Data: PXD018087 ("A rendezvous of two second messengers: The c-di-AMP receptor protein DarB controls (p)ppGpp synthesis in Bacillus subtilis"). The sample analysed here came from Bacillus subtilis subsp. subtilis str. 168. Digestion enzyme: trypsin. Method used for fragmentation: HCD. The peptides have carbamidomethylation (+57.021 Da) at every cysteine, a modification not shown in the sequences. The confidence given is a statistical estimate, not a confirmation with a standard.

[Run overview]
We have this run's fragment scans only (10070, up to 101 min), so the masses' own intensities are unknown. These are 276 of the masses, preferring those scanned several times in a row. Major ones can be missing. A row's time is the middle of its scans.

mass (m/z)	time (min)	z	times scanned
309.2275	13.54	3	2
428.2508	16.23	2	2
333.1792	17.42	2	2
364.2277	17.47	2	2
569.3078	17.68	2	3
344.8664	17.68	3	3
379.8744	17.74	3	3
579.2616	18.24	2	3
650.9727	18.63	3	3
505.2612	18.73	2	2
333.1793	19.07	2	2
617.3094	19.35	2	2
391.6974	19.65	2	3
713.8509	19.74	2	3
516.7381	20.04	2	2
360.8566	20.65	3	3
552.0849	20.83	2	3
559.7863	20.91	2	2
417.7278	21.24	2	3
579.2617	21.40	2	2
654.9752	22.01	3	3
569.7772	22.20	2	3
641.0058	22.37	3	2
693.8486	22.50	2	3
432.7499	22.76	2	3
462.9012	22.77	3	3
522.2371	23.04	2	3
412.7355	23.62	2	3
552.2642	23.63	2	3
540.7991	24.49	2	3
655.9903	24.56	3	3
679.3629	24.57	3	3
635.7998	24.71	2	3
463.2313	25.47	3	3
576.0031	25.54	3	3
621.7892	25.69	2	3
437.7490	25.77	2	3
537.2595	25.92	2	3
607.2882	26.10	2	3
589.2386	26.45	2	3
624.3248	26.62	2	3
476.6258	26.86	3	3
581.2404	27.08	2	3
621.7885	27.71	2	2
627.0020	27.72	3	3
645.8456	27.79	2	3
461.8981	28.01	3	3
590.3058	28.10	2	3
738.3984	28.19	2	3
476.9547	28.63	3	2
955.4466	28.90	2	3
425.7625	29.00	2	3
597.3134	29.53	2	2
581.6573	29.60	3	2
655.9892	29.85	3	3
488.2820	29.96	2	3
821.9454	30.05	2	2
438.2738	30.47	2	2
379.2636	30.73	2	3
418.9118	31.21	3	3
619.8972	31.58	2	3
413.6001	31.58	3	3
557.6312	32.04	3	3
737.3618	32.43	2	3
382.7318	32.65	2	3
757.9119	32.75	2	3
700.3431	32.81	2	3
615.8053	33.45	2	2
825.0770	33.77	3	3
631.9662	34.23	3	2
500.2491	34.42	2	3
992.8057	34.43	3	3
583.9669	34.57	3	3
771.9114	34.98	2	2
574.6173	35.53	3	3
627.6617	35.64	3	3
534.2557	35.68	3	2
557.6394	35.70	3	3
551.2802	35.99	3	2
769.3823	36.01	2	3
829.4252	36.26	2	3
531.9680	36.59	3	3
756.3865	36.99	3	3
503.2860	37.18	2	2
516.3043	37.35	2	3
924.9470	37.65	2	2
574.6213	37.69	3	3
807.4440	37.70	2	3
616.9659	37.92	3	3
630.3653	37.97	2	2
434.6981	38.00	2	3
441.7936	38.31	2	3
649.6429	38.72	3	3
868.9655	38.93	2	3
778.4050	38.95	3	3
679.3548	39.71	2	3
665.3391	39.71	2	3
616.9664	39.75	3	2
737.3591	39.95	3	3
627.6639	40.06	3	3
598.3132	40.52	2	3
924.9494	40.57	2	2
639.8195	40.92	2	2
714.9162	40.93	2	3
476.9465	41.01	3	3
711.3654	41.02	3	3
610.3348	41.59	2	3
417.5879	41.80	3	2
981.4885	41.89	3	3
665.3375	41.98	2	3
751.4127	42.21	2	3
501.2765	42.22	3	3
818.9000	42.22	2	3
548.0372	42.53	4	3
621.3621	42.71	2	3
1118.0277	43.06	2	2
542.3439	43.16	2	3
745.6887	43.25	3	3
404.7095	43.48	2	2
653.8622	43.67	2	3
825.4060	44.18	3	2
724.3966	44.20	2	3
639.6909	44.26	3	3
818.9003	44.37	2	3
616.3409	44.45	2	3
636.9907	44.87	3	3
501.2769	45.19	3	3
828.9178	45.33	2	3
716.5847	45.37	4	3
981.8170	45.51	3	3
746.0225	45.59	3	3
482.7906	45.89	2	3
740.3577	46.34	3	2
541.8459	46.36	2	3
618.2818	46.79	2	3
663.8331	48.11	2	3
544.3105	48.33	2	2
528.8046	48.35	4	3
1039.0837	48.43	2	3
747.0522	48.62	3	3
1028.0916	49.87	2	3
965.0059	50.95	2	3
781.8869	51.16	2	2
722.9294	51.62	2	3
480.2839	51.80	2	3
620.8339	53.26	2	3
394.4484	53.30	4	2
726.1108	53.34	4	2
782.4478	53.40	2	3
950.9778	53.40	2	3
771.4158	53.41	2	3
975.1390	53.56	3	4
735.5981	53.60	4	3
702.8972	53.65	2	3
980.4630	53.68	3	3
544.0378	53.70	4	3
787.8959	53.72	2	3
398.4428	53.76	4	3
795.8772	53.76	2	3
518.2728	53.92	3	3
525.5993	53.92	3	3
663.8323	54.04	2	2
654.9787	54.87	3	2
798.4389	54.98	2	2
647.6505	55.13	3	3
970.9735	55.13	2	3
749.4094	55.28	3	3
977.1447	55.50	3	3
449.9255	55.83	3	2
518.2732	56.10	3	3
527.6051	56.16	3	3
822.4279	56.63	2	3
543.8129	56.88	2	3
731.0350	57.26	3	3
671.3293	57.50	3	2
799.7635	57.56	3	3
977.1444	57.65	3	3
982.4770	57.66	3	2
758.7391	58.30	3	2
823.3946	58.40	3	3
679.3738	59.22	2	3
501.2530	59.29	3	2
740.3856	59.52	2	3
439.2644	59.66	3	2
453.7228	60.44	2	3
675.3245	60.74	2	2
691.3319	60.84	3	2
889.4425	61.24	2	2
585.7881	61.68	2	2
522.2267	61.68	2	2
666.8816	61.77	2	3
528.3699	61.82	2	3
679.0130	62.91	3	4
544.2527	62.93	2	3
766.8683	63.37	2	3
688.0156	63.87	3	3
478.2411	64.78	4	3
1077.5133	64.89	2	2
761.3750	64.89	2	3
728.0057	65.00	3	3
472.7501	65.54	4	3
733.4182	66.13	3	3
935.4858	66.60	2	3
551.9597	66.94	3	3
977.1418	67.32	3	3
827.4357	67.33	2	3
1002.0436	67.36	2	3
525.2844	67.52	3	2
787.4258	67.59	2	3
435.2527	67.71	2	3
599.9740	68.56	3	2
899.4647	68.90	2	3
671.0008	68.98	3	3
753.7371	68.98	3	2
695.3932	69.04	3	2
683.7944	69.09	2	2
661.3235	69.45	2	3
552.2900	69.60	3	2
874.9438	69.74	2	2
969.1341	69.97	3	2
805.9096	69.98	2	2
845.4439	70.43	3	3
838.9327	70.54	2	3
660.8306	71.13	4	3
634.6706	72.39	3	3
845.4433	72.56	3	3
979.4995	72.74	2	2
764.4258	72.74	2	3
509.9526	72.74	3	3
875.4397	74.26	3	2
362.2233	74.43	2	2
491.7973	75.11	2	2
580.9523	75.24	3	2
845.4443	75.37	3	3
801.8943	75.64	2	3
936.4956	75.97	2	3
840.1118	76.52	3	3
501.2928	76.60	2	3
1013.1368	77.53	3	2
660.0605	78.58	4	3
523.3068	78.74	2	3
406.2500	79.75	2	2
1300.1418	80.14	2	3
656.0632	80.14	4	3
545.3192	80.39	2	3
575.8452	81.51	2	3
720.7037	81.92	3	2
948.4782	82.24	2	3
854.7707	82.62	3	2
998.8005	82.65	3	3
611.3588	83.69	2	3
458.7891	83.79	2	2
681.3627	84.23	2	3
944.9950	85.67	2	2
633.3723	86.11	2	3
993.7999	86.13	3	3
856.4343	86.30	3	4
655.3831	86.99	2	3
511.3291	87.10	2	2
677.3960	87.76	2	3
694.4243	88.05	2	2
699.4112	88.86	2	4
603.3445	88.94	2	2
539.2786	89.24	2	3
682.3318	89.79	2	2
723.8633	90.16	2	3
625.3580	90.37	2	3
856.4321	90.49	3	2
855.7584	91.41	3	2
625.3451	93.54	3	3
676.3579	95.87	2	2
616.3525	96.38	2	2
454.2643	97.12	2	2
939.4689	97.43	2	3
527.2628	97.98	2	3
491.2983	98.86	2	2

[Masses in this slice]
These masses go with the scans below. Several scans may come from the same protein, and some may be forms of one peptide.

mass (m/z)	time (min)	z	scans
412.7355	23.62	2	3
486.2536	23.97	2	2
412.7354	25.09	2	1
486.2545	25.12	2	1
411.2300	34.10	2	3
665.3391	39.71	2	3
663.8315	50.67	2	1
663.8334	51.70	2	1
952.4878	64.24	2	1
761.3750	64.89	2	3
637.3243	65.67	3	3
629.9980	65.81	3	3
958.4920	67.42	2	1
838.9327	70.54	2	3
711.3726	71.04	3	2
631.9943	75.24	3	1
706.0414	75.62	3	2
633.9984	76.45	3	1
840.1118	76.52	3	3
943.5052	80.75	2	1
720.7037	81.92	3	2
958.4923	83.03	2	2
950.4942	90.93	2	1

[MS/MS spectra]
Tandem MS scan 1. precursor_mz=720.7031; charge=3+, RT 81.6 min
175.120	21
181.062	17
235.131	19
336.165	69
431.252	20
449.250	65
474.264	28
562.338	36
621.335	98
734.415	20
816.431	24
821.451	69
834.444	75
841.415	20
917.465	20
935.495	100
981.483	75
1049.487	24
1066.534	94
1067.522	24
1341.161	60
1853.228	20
Assignment: (+27.99)-LHGLIGTNM(+15.99)IMNSIFGLER (confidence 90%)
Source protein: Cyclic di-AMP receptor B (darB, O31698)
Marked peaks: y1 (175.120), b3 (336.165), b4 (449.250), y4 (474.264), b5 (562.338), y5 (621.335), y6 (734.415), b8-H2O (816.431), y7 (821.451), b8 (834.444), y8 (935.495), b9 (981.483), y9 (1066.534)

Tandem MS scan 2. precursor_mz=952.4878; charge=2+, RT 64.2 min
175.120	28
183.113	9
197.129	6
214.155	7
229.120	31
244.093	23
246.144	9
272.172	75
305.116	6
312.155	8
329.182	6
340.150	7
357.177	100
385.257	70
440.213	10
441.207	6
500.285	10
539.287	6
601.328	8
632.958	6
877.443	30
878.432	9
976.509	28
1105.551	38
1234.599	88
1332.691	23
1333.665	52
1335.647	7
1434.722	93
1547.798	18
Assignment: LDQITVEEVM(+31.99)LTDIPR (confidence 90%)
Source protein: Cyclic di-AMP receptor B (darB, O31698)
Marked peaks: y1 (175.120), b2 (229.120), int(DQ) (244.093), y2 (272.172), a3 (329.182), b3-NH3 (340.150), b3 (357.177), y3 (385.257), y4 (500.285), y5 (601.328), y7 (877.443), y8 (976.509), y9 (1105.551), y10 (1234.599), y11 (1333.665), y12 (1434.722), y13 (1547.798)

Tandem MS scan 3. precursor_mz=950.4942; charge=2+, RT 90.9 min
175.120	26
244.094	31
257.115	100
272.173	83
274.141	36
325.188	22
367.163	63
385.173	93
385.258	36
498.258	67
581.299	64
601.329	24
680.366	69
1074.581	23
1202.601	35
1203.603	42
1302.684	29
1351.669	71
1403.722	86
Relative to scan 2, the neutral mass is about 3.99 Da lighter. The peaks in common include that scan's y1, y2, y3 and y5.
Assignment: (+27.99)-LDQITVEEVMLTDIPR (confidence 90%)
Source protein: Cyclic di-AMP receptor B (darB, O31698)
Marked peaks: y1 (175.120), int(DQ) (244.094), b2 (257.115), y2 (272.173), b3-H2O (367.163), b3 (385.173), y3 (385.258), b4 (498.258), b5-H2O (581.299), y5 (601.329), b6-H2O (680.366)

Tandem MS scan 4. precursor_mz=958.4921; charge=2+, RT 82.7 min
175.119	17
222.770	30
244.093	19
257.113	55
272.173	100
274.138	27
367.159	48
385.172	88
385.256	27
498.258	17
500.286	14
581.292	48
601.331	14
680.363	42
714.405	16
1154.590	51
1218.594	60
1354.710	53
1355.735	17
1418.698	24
Against scan 3, this peptide measures about 16.00 Da heavier. Recurring here: that scan's b2, b3, b4, y1, y2, y3 and y5.
Assignment: (+27.99)-LDQITVEEVM(+15.99)LTDIPR (confidence 90%)
Source protein: Cyclic di-AMP receptor B (darB, O31698)
Marked peaks: y1 (175.119), int(DQ) (244.093), b2 (257.113), y2 (272.173), b3-H2O (367.159), b3 (385.172), y3 (385.256), b4 (498.258), y4 (500.286), b5-H2O (581.292), y5 (601.331), b6-H2O (680.363), y6 (714.405), y10 (1218.594), y12 (1418.698)

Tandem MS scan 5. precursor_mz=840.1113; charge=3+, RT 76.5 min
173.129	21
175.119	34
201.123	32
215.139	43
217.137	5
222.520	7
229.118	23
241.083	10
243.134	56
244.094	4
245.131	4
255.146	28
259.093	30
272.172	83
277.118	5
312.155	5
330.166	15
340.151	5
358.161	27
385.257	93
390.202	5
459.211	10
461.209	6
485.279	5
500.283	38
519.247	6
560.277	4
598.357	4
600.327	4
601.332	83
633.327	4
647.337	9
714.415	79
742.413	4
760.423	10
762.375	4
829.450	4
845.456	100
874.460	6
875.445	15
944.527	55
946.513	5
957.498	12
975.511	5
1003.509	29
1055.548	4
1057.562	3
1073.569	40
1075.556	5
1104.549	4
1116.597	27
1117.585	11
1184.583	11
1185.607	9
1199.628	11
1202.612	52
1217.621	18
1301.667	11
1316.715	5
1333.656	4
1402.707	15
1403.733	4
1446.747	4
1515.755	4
Compared with scan 2, this peptide measures about 614.35 Da heavier. Shared peaks include that scan's y1, y2, y3, y4 and y5.
Assignment: IEFEKLDQITVEEVMLTDIPR (confidence 99%)
Source protein: Cyclic di-AMP receptor B (darB, O31698)
Marked peaks: int(TV-CO) (173.129), y1 (175.119), int(TV) (201.123), a2 (215.139), int(ML-CO) (217.137), int(LD) (229.118), int(EE-H2O) (241.083), b2 (243.134), int(DQ) (244.094), int(ML) (245.131), y2-NH3 (255.146), int(EE) (259.093), y2 (272.172), int(EF) (277.118), int(TVE-H2O) (312.155), int(TVE) (330.166), int(VEE-H2O) (340.151), int(VEE) (358.161), y3 (385.257), b3 (390.202), int(TVEE) (459.211), int(MLTD) (461.209), y4 (500.283), b4 (519.247), b10-H2O^2+ (600.327), y5 (601.332), b5 (647.337), y6 (714.415), b6-H2O (742.413), b6 (760.423), y7 (845.456), b7 (875.445), y8 (944.527), a8 (975.511), b8 (1003.509), y9-H2O (1055.548), y9 (1073.569), b9 (1116.597), b10-H2O (1199.628), y10 (1202.612), y11 (1301.667), b11 (1316.715)

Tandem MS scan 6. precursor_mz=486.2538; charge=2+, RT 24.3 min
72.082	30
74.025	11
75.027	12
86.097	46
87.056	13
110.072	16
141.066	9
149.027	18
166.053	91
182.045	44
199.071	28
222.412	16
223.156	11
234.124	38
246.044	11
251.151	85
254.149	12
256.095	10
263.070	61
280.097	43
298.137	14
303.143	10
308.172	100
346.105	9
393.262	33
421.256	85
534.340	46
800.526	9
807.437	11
Assignment: LHGLIGTNM(+15.99) (confidence 99%)
Source protein: Cyclic di-AMP receptor B (darB, O31698)
Marked peaks: L/I immonium (86.097), N immonium (87.056), H immonium (110.072), y1 (166.053), a2 (223.156), b2 (251.151), y2-NH3 (263.070), y2 (280.097), b3 (308.172), a4 (393.262), b4 (421.256), b5 (534.340)

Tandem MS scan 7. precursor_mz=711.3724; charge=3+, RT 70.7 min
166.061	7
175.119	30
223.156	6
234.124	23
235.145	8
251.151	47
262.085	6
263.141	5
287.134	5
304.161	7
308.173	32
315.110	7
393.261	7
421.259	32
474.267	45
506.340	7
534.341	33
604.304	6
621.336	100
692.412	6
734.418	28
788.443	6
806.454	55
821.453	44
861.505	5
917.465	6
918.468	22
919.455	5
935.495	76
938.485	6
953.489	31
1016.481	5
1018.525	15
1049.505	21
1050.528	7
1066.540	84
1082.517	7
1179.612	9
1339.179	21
Against scan 1, the neutral mass is about 27.99 Da lighter. The peaks in common include scan 1's y1, y4, y5, y6, y7, y8 and y9. Shifted by that mass: that scan's b3 to 308.173, b4 to 421.259, b5 to 534.341, b8 to 806.454, b9 to 953.489.
Assignment: LHGLIGTNM(+15.99)IMNSIFGLER (confidence 99%)
Source protein: Cyclic di-AMP receptor B (darB, O31698)
Marked peaks: y1 (175.119), a2 (223.156), b2 (251.151), int(NM(+15.99)) (262.085), y2-NH3 (287.134), y2 (304.161), b3 (308.173), a4 (393.261), b4 (421.259), y4 (474.267), b5 (534.341), y5-NH3 (604.304), y5 (621.336), b7 (692.412), y6 (734.418), b8-H2O (788.443), b8 (806.454), y7 (821.453), y8-NH3 (918.468), y8 (935.495), b9 (953.489), y9-NH3 (1049.505), y9 (1066.540), y10 (1179.612)

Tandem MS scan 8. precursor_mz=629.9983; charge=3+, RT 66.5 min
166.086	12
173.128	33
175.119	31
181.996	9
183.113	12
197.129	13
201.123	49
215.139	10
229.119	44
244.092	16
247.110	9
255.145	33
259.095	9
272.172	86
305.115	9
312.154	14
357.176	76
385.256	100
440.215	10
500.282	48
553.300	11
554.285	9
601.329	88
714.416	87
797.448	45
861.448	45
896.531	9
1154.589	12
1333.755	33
Against scan 4, the neutral mass is about 28.00 Da lighter. The peaks in common include scan 4's y1, y2, y3, y4, y5 and y6. Shifted by that mass: scan 4's b2 to 229.119, b3 to 357.176.
Assignment: LDQITVEEVM(+15.99)LTDIPR (confidence 99%)
Source protein: Cyclic di-AMP receptor B (darB, O31698)
Marked peaks: y1 (175.119), int(IT-H2O) (197.129), a2 (201.123), int(IT) (215.139), b2 (229.119), int(DQ) (244.092), int(VM(+15.99)) (247.110), y2-NH3 (255.145), int(EE) (259.095), y2 (272.172), b3 (357.176), y3 (385.256), y4 (500.282), b5-H2O (553.300), b5-NH3 (554.285), y5 (601.329), y6 (714.416), y7-CH4SO (797.448), y7 (861.448)

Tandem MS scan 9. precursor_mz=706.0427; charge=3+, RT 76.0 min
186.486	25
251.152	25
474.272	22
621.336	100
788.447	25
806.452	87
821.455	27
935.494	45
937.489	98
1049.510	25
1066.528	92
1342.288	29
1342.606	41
Compared with scan 7, this peptide measures about 15.99 Da lighter. Shared peaks include that scan's b2, b8, y4, y5, y7, y8 and y9. Moved by the same mass: that scan's b9 to 937.489.
Assignment: LHGLIGTNMIMNSIFGLER (confidence 90%)
Source protein: Cyclic di-AMP receptor B (darB, O31698)
Marked peaks: b2 (251.152), y4 (474.272), y5 (621.336), b8-H2O (788.447), b8 (806.452), y7 (821.455), y8 (935.494), b9 (937.489), y9-NH3 (1049.510), y9 (1066.528)

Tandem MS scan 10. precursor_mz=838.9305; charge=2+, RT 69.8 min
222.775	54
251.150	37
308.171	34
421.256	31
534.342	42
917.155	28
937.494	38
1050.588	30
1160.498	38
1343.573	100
Relative to scan 7, the neutral mass is about 455.25 Da lighter. Recurring here: scan 7's b2, b3, b4 and b5.
Assignment: LHGLIGTNMIM(+15.99)NSIF (confidence 90%)
Source protein: Cyclic di-AMP receptor B (darB, O31698)
Marked peaks: b2 (251.150), b3 (308.171), b4 (421.256), b5 (534.342), b9 (937.494), b10 (1050.588)

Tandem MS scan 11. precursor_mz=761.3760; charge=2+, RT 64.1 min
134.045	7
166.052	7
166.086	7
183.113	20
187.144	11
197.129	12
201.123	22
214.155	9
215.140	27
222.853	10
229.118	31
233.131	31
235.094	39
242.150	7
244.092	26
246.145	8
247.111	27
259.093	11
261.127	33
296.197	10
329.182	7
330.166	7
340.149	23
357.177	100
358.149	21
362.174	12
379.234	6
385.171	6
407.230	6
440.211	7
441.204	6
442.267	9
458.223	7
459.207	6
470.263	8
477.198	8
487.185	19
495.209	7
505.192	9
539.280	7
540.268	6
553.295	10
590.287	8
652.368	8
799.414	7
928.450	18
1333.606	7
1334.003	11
Against scan 8, the neutral mass is about 366.24 Da lighter. The peaks in common include that scan's b2 and b3. Shifted by that mass: scan 8's y4 to 134.045 (y1 here), y5 to 235.094 (y2 here), y7 to 495.209 (y4 here).
Assignment: LDQITVEEVM(+15.99)LTD (confidence 99%)
Source protein: Cyclic di-AMP receptor B (darB, O31698)
Marked peaks: y1 (134.045), int(IT-CO) (187.144), int(IT-H2O) (197.129), a2 (201.123), int(QI-CO) (214.155), int(IT) (215.140), b2 (229.118), int(M(+15.99)L-CO) (233.131), y2 (235.094), int(QI) (242.150), int(DQ) (244.092), int(VM(+15.99)) (247.111), int(EE) (259.093), int(M(+15.99)L) (261.127), a3 (329.182), y3-H2O (330.166), b3-NH3 (340.149), b3 (357.177), int(M(+15.99)LT) (362.174), a4 (442.267), int(DQIT) (458.223), int(TVEE) (459.207), b4 (470.263), y4-H2O (477.198), y4 (495.209), int(EEVM(+15.99)) (505.192), b5-H2O (553.295), b6-H2O (652.368), b7 (799.414), b8 (928.450)

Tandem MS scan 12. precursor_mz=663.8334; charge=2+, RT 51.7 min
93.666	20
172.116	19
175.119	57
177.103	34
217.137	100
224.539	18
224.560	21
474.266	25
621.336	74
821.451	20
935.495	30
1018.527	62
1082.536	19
Compared with scan 7, this peptide measures about 805.44 Da lighter. The peaks in common include that scan's y1, y4, y5, y7 and y8.
Assignment: MIM(+15.99)NSIFGLER (confidence 95%)
Source protein: Cyclic di-AMP receptor B (darB, O31698)
Marked peaks: y1 (175.119), a2 (217.137), y4 (474.266), y5 (621.336), y7 (821.451), y8 (935.495), y9-CH4SO (1018.527), y9 (1082.536)

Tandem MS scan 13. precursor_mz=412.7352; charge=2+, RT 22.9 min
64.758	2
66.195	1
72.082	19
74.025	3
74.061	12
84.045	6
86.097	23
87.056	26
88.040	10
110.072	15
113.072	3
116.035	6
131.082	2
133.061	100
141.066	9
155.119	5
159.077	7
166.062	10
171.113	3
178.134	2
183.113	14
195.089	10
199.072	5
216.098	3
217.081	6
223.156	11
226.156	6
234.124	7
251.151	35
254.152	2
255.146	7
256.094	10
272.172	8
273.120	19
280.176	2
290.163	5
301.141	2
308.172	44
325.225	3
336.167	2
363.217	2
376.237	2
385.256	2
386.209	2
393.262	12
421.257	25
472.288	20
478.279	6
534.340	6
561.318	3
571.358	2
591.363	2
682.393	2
Compared with scan 6, the neutral mass is about 147.04 Da lighter. Recurring here: scan 6's b2, b3, b4 and b5. Moved by the same mass: scan 6's y2 to 133.061 (y1 here).
Assignment: LHGLIGTN (confidence 99%)
Source protein: Cyclic di-AMP receptor B (darB, O31698)
Marked peaks: T immonium (74.061), L/I immonium (86.097), N immonium (87.056), H immonium (110.072), y1-NH3 (116.035), int(GT-CO) (131.082), y1 (133.061), int(GT-H2O) (141.066), int(GT) (159.077), int(GL) (171.113), int(HG) (195.089), y2-H2O (216.098), y2-NH3 (217.081), a2 (223.156), b2 (251.151), y3-H2O (273.120), a3 (280.176), b3-H2O (290.163), b3 (308.172), y4-H2O (386.209), a4 (393.262), b4 (421.257), b5 (534.340), b6 (591.363)

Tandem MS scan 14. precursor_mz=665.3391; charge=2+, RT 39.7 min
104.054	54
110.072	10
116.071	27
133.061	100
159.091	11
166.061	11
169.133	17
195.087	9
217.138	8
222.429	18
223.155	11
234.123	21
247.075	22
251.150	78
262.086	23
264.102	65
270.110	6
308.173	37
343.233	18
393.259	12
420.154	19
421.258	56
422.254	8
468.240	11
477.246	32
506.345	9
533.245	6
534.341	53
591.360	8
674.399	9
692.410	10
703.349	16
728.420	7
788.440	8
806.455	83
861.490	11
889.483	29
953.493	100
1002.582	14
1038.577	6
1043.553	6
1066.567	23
Compared with scan 10, this peptide measures about 347.18 Da lighter. The peaks in common include that scan's b2, b3, b4 and b5.
Assignment: LHGLIGTNM(+15.99)IMN (confidence 99%)
Source protein: Cyclic di-AMP receptor B (darB, O31698)
Marked peaks: M immonium (104.054), H immonium (110.072), y1 (133.061), int(HG) (195.087), a2 (223.155), y2-NH3 (247.075), b2 (251.150), int(NM(+15.99)) (262.086), y2 (264.102), b3 (308.173), a4 (393.259), int(GTNM(+15.99)) (420.154), b4 (421.258), b9-H2O^2+ (468.240), b9^2+ (477.246), a5 (506.345), b5 (534.341), b6 (591.360), b7-H2O (674.399), b7 (692.410), b8-H2O (788.440), b8 (806.455), b9 (953.493), b10-CH4SO (1002.582), a10 (1038.577), b10 (1066.567)

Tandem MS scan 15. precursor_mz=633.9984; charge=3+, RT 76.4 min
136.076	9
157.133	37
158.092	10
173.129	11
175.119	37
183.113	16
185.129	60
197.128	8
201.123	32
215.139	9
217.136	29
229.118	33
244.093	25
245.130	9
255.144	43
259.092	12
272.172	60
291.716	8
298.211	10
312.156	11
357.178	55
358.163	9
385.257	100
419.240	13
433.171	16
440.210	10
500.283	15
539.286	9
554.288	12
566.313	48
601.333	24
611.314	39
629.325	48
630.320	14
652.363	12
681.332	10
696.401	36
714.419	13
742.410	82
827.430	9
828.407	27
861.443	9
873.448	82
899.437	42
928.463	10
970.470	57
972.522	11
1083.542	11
The same neutral mass as scan 3, at another charge, but 14 min earlier. A modification may sit on another residue here, which would move the fragments between the two sites. Recurring here: that scan's y1, y2 and y3.
Assignment: LDQITVEEVMLT(+27.99)DIPR (confidence 90%)
Source protein: Cyclic di-AMP receptor B (darB, O31698)
Marked peaks: y1-NH3 (158.092), y1 (175.119), int(IT-H2O) (197.128), a2 (201.123), int(IT) (215.139), int(ML-CO) (217.136), b2 (229.118), int(DQ) (244.093), int(ML) (245.130), y2-NH3 (255.144), int(EE) (259.092), y2 (272.172), b3 (357.178), int(VEE) (358.163), y3 (385.257), y4 (500.283), b5-NH3 (554.288), y5-H2O (611.314), y5 (629.325), b6-H2O (652.363), y6 (742.410), y14-H2O^2+ (827.430), y7 (873.448), b8 (928.463), y8 (972.522), y9-H2O (1083.542)

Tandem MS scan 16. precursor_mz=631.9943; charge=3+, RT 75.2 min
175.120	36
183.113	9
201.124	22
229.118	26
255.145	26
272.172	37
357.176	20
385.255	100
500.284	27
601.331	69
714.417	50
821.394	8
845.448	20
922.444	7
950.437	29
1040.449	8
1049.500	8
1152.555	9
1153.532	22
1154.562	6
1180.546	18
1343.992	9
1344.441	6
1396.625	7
Compared with scan 8, this peptide measures about 5.99 Da heavier. Shared peaks include that scan's b2, b3, y1, y2, y3, y4, y5 and y6.
Assignment: LDQITVEEVMLTDIPR with a sodium ion in place of a proton (+21.982 Da) (unlocalised) (confidence 90%)
Source protein: Cyclic di-AMP receptor B (darB, O31698)
Marked peaks: y1 (175.120), a2 (201.124), b2 (229.118), y2-NH3 (255.145), y2 (272.172), b3 (357.176), y3 (385.255), y4 (500.284), y5 (601.331), y6 (714.417), b7 (821.394), y7 (845.448), a8 (922.444), b8 (950.437), b9 (1049.500), a10 (1152.555), b10 (1180.546)

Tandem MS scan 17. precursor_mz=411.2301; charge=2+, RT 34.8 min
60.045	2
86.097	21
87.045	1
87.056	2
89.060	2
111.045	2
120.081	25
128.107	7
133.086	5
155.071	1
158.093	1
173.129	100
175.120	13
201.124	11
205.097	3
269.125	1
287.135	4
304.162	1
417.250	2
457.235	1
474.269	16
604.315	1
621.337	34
Relative to scan 12, the neutral mass is about 505.21 Da lighter. The peaks in common include scan 12's y1, y4 and y5.
Assignment: SIFGLER (confidence 99%)
Source protein: Cyclic di-AMP receptor B (darB, O31698)
Marked peaks: a1 (60.045), L/I immonium (86.097), F immonium (120.081), y1-NH3 (158.093), a2 (173.129), y1 (175.120), b2 (201.124), int(FG) (205.097), y2-NH3 (287.135), y2 (304.162), y3 (417.250), y4 (474.269), y5-NH3 (604.315), y5 (621.337)

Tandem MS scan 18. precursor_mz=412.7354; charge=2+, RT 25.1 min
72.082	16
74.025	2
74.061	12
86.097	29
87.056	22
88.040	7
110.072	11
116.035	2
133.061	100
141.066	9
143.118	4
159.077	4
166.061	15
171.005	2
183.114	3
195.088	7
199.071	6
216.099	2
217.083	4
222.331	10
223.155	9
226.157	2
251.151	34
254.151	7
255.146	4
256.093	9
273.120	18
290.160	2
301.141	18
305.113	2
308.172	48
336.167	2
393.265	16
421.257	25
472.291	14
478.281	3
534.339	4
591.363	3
Same precursor as scan 13, but 2 min later. Recurring here: that scan's b2, b3, b4, b5, b6 and y1.
Assignment: LHGLIGTN (confidence 99%)
Source protein: Cyclic di-AMP receptor B (darB, O31698)
Marked peaks: T immonium (74.061), L/I immonium (86.097), N immonium (87.056), H immonium (110.072), y1-NH3 (116.035), y1 (133.061), int(GT-H2O) (141.066), int(GT) (159.077), int(HG) (195.088), y2-H2O (216.099), y2-NH3 (217.083), a2 (223.155), b2 (251.151), y3-H2O (273.120), b3-H2O (290.160), b3 (308.172), a4 (393.265), b4 (421.257), b5 (534.339), b6 (591.363)

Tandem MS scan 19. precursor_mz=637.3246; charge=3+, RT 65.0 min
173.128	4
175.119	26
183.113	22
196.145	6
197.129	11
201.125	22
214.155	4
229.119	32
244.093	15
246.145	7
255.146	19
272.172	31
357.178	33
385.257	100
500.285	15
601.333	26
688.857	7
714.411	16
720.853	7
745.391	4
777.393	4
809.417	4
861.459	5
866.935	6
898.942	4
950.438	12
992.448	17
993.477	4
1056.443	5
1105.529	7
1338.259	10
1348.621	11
Relative to scan 16, the neutral mass is about 15.99 Da heavier. Shared peaks include that scan's b3, b8, y1, y2, y3, y4, y5 and y6. Shifted by that mass: scan 16's y7 to 861.459.
Assignment: LDQITVEEVM(+15.99)LTDIPR with a sodium ion in place of a proton (+21.982 Da) (unlocalised) (confidence 90%)
Source protein: Cyclic di-AMP receptor B (darB, O31698)
Marked peaks: y1 (175.119), a2 (201.125), b2 (229.119), int(DQ) (244.093), y2-NH3 (255.146), y2 (272.172), b3 (357.178), y3 (385.257), y4 (500.285), y5 (601.333), y12-CH4SO^2+ (688.857), y6 (714.411), y12^2+ (720.853), y13^2+ (777.393), y7 (861.459), y15^2+ (898.942), b8 (950.438)

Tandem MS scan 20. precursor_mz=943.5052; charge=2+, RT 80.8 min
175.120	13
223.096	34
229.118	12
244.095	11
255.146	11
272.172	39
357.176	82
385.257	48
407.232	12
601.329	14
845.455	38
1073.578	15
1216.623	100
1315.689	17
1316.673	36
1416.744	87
Against scan 8, the neutral mass is about 1.98 Da lighter. The peaks in common include that scan's b2, b3, y1, y2, y3 and y5.
Assignment: LDQITVE(+14.02)EVMLTDIPR (confidence 85%); alternatively something unlisted (confidence 15%)
Source protein: Cyclic di-AMP receptor B (darB, O31698)
Marked peaks: y1 (175.120), b2 (229.118), int(DQ) (244.095), y2-NH3 (255.146), y2 (272.172), b3 (357.176), y3 (385.257), y5 (601.329), y7 (845.455), y9 (1073.578), y10 (1216.623), y11 (1315.689), y12 (1416.744)

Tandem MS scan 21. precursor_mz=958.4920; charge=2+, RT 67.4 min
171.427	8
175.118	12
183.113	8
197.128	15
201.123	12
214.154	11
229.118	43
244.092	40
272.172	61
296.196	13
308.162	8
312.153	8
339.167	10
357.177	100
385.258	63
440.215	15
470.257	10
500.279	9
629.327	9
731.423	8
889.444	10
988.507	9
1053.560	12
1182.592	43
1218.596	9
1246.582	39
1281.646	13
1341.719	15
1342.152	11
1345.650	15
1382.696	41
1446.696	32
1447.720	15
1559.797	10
The same precursor as scan 4, but 15 min earlier. A modification may sit on another residue here, which would move the fragments between the two sites. Shared peaks include that scan's y1, y2, y3 and y4.
Assignment: LDQITVEEVM(+15.99)LT(+27.99)DIPR (confidence 90%)
Source protein: Cyclic di-AMP receptor B (darB, O31698)
Marked peaks: y1 (175.118), a2 (201.123), b2 (229.118), int(DQ) (244.092), y2 (272.172), b3-H2O (339.167), b3 (357.177), y3 (385.258), b4 (470.257), y4 (500.279), y5 (629.327), y7 (889.444), y8 (988.507), y9-CH4SO (1053.560), y10-CH4SO (1182.592), y10 (1246.582), y11 (1345.650), y12 (1446.696), y13 (1559.797)

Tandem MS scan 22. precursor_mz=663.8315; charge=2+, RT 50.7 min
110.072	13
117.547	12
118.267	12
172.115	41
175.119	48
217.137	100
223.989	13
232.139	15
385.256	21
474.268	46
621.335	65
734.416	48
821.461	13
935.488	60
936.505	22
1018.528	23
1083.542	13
The same precursor as scan 12. Recurring here: that scan's y1, y4, y5, y7 and y8.
Assignment: MIM(+15.99)NSIFGLER (confidence 85%); alternatively M(+15.99)IMNSIFGLER (confidence 15%)
These differ only in where the modification sits.
Source protein: Cyclic di-AMP receptor B (darB, O31698)
Marked peaks, taking the likeliest candidate: y1 (175.119), a2 (217.137), y4 (474.268), y5 (621.335), y6 (734.416), y7 (821.461), y8 (935.488), y9-CH4SO (1018.528)

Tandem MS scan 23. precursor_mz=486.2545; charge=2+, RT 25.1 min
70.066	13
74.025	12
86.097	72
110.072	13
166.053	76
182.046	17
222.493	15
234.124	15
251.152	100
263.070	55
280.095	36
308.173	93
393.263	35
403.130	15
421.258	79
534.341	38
Same precursor as scan 6. Recurring here: that scan's b2, b3, b4, b5, y1 and y2.
Assignment: LHGLIGTNM(+15.99) (confidence 99%)
Source protein: Cyclic di-AMP receptor B (darB, O31698)
Marked peaks: L/I immonium (86.097), H immonium (110.072), y1 (166.053), b2 (251.152), y2-NH3 (263.070), y2 (280.095), b3 (308.173), a4 (393.263), b4 (421.258), b5 (534.341)

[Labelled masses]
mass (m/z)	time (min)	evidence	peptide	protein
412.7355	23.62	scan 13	LHGLIGTN	darB
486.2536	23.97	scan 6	LHGLIGTNM(+15.99)	darB
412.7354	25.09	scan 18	LHGLIGTN	darB
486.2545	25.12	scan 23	LHGLIGTNM(+15.99)	darB
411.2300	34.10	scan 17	SIFGLER	darB
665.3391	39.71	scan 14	LHGLIGTNM(+15.99)IMN	darB
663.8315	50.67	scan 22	MIM(+15.99)NSIFGLER (site uncertain)	darB
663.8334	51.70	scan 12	MIM(+15.99)NSIFGLER	darB
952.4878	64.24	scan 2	LDQITVEEVM(+31.99)LTDIPR	darB
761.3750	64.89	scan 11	LDQITVEEVM(+15.99)LTD	darB
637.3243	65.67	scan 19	LDQITVEEVM(+15.99)LTDIPR with a sodium ion in place of a proton (+21.982 Da) (unlocalised)	darB
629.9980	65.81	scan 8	LDQITVEEVM(+15.99)LTDIPR	darB
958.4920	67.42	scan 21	LDQITVEEVM(+15.99)LT(+27.99)DIPR	darB
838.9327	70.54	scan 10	LHGLIGTNMIM(+15.99)NSIF	darB
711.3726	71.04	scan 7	LHGLIGTNM(+15.99)IMNSIFGLER	darB
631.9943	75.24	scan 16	LDQITVEEVMLTDIPR and a sodium ion in place of a proton (+21.982 Da), position not fixed by the fragments	darB
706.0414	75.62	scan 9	LHGLIGTNMIMNSIFGLER	darB
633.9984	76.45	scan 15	LDQITVEEVMLT(+27.99)DIPR	darB
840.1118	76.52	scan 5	IEFEKLDQITVEEVMLTDIPR	darB
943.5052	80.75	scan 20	LDQITVE(+14.02)EVMLTDIPR	darB
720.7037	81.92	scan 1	(+27.99)-LHGLIGTNM(+15.99)IMNSIFGLER	darB
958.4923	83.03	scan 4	(+27.99)-LDQITVEEVM(+15.99)LTDIPR	darB
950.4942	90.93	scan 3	(+27.99)-LDQITVEEVMLTDIPR	darB

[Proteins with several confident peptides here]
- Scans 1, 2, 3, 4, 5, 6, 7, 8, 9, 10, 11, 12, 13, 14, 15, 16, 17, 18, 19, 20, 21, 22 and 23: 10 peptides of Cyclic di-AMP receptor B (darB, O31698). These scans cover residues 57-96 of its 147 residues.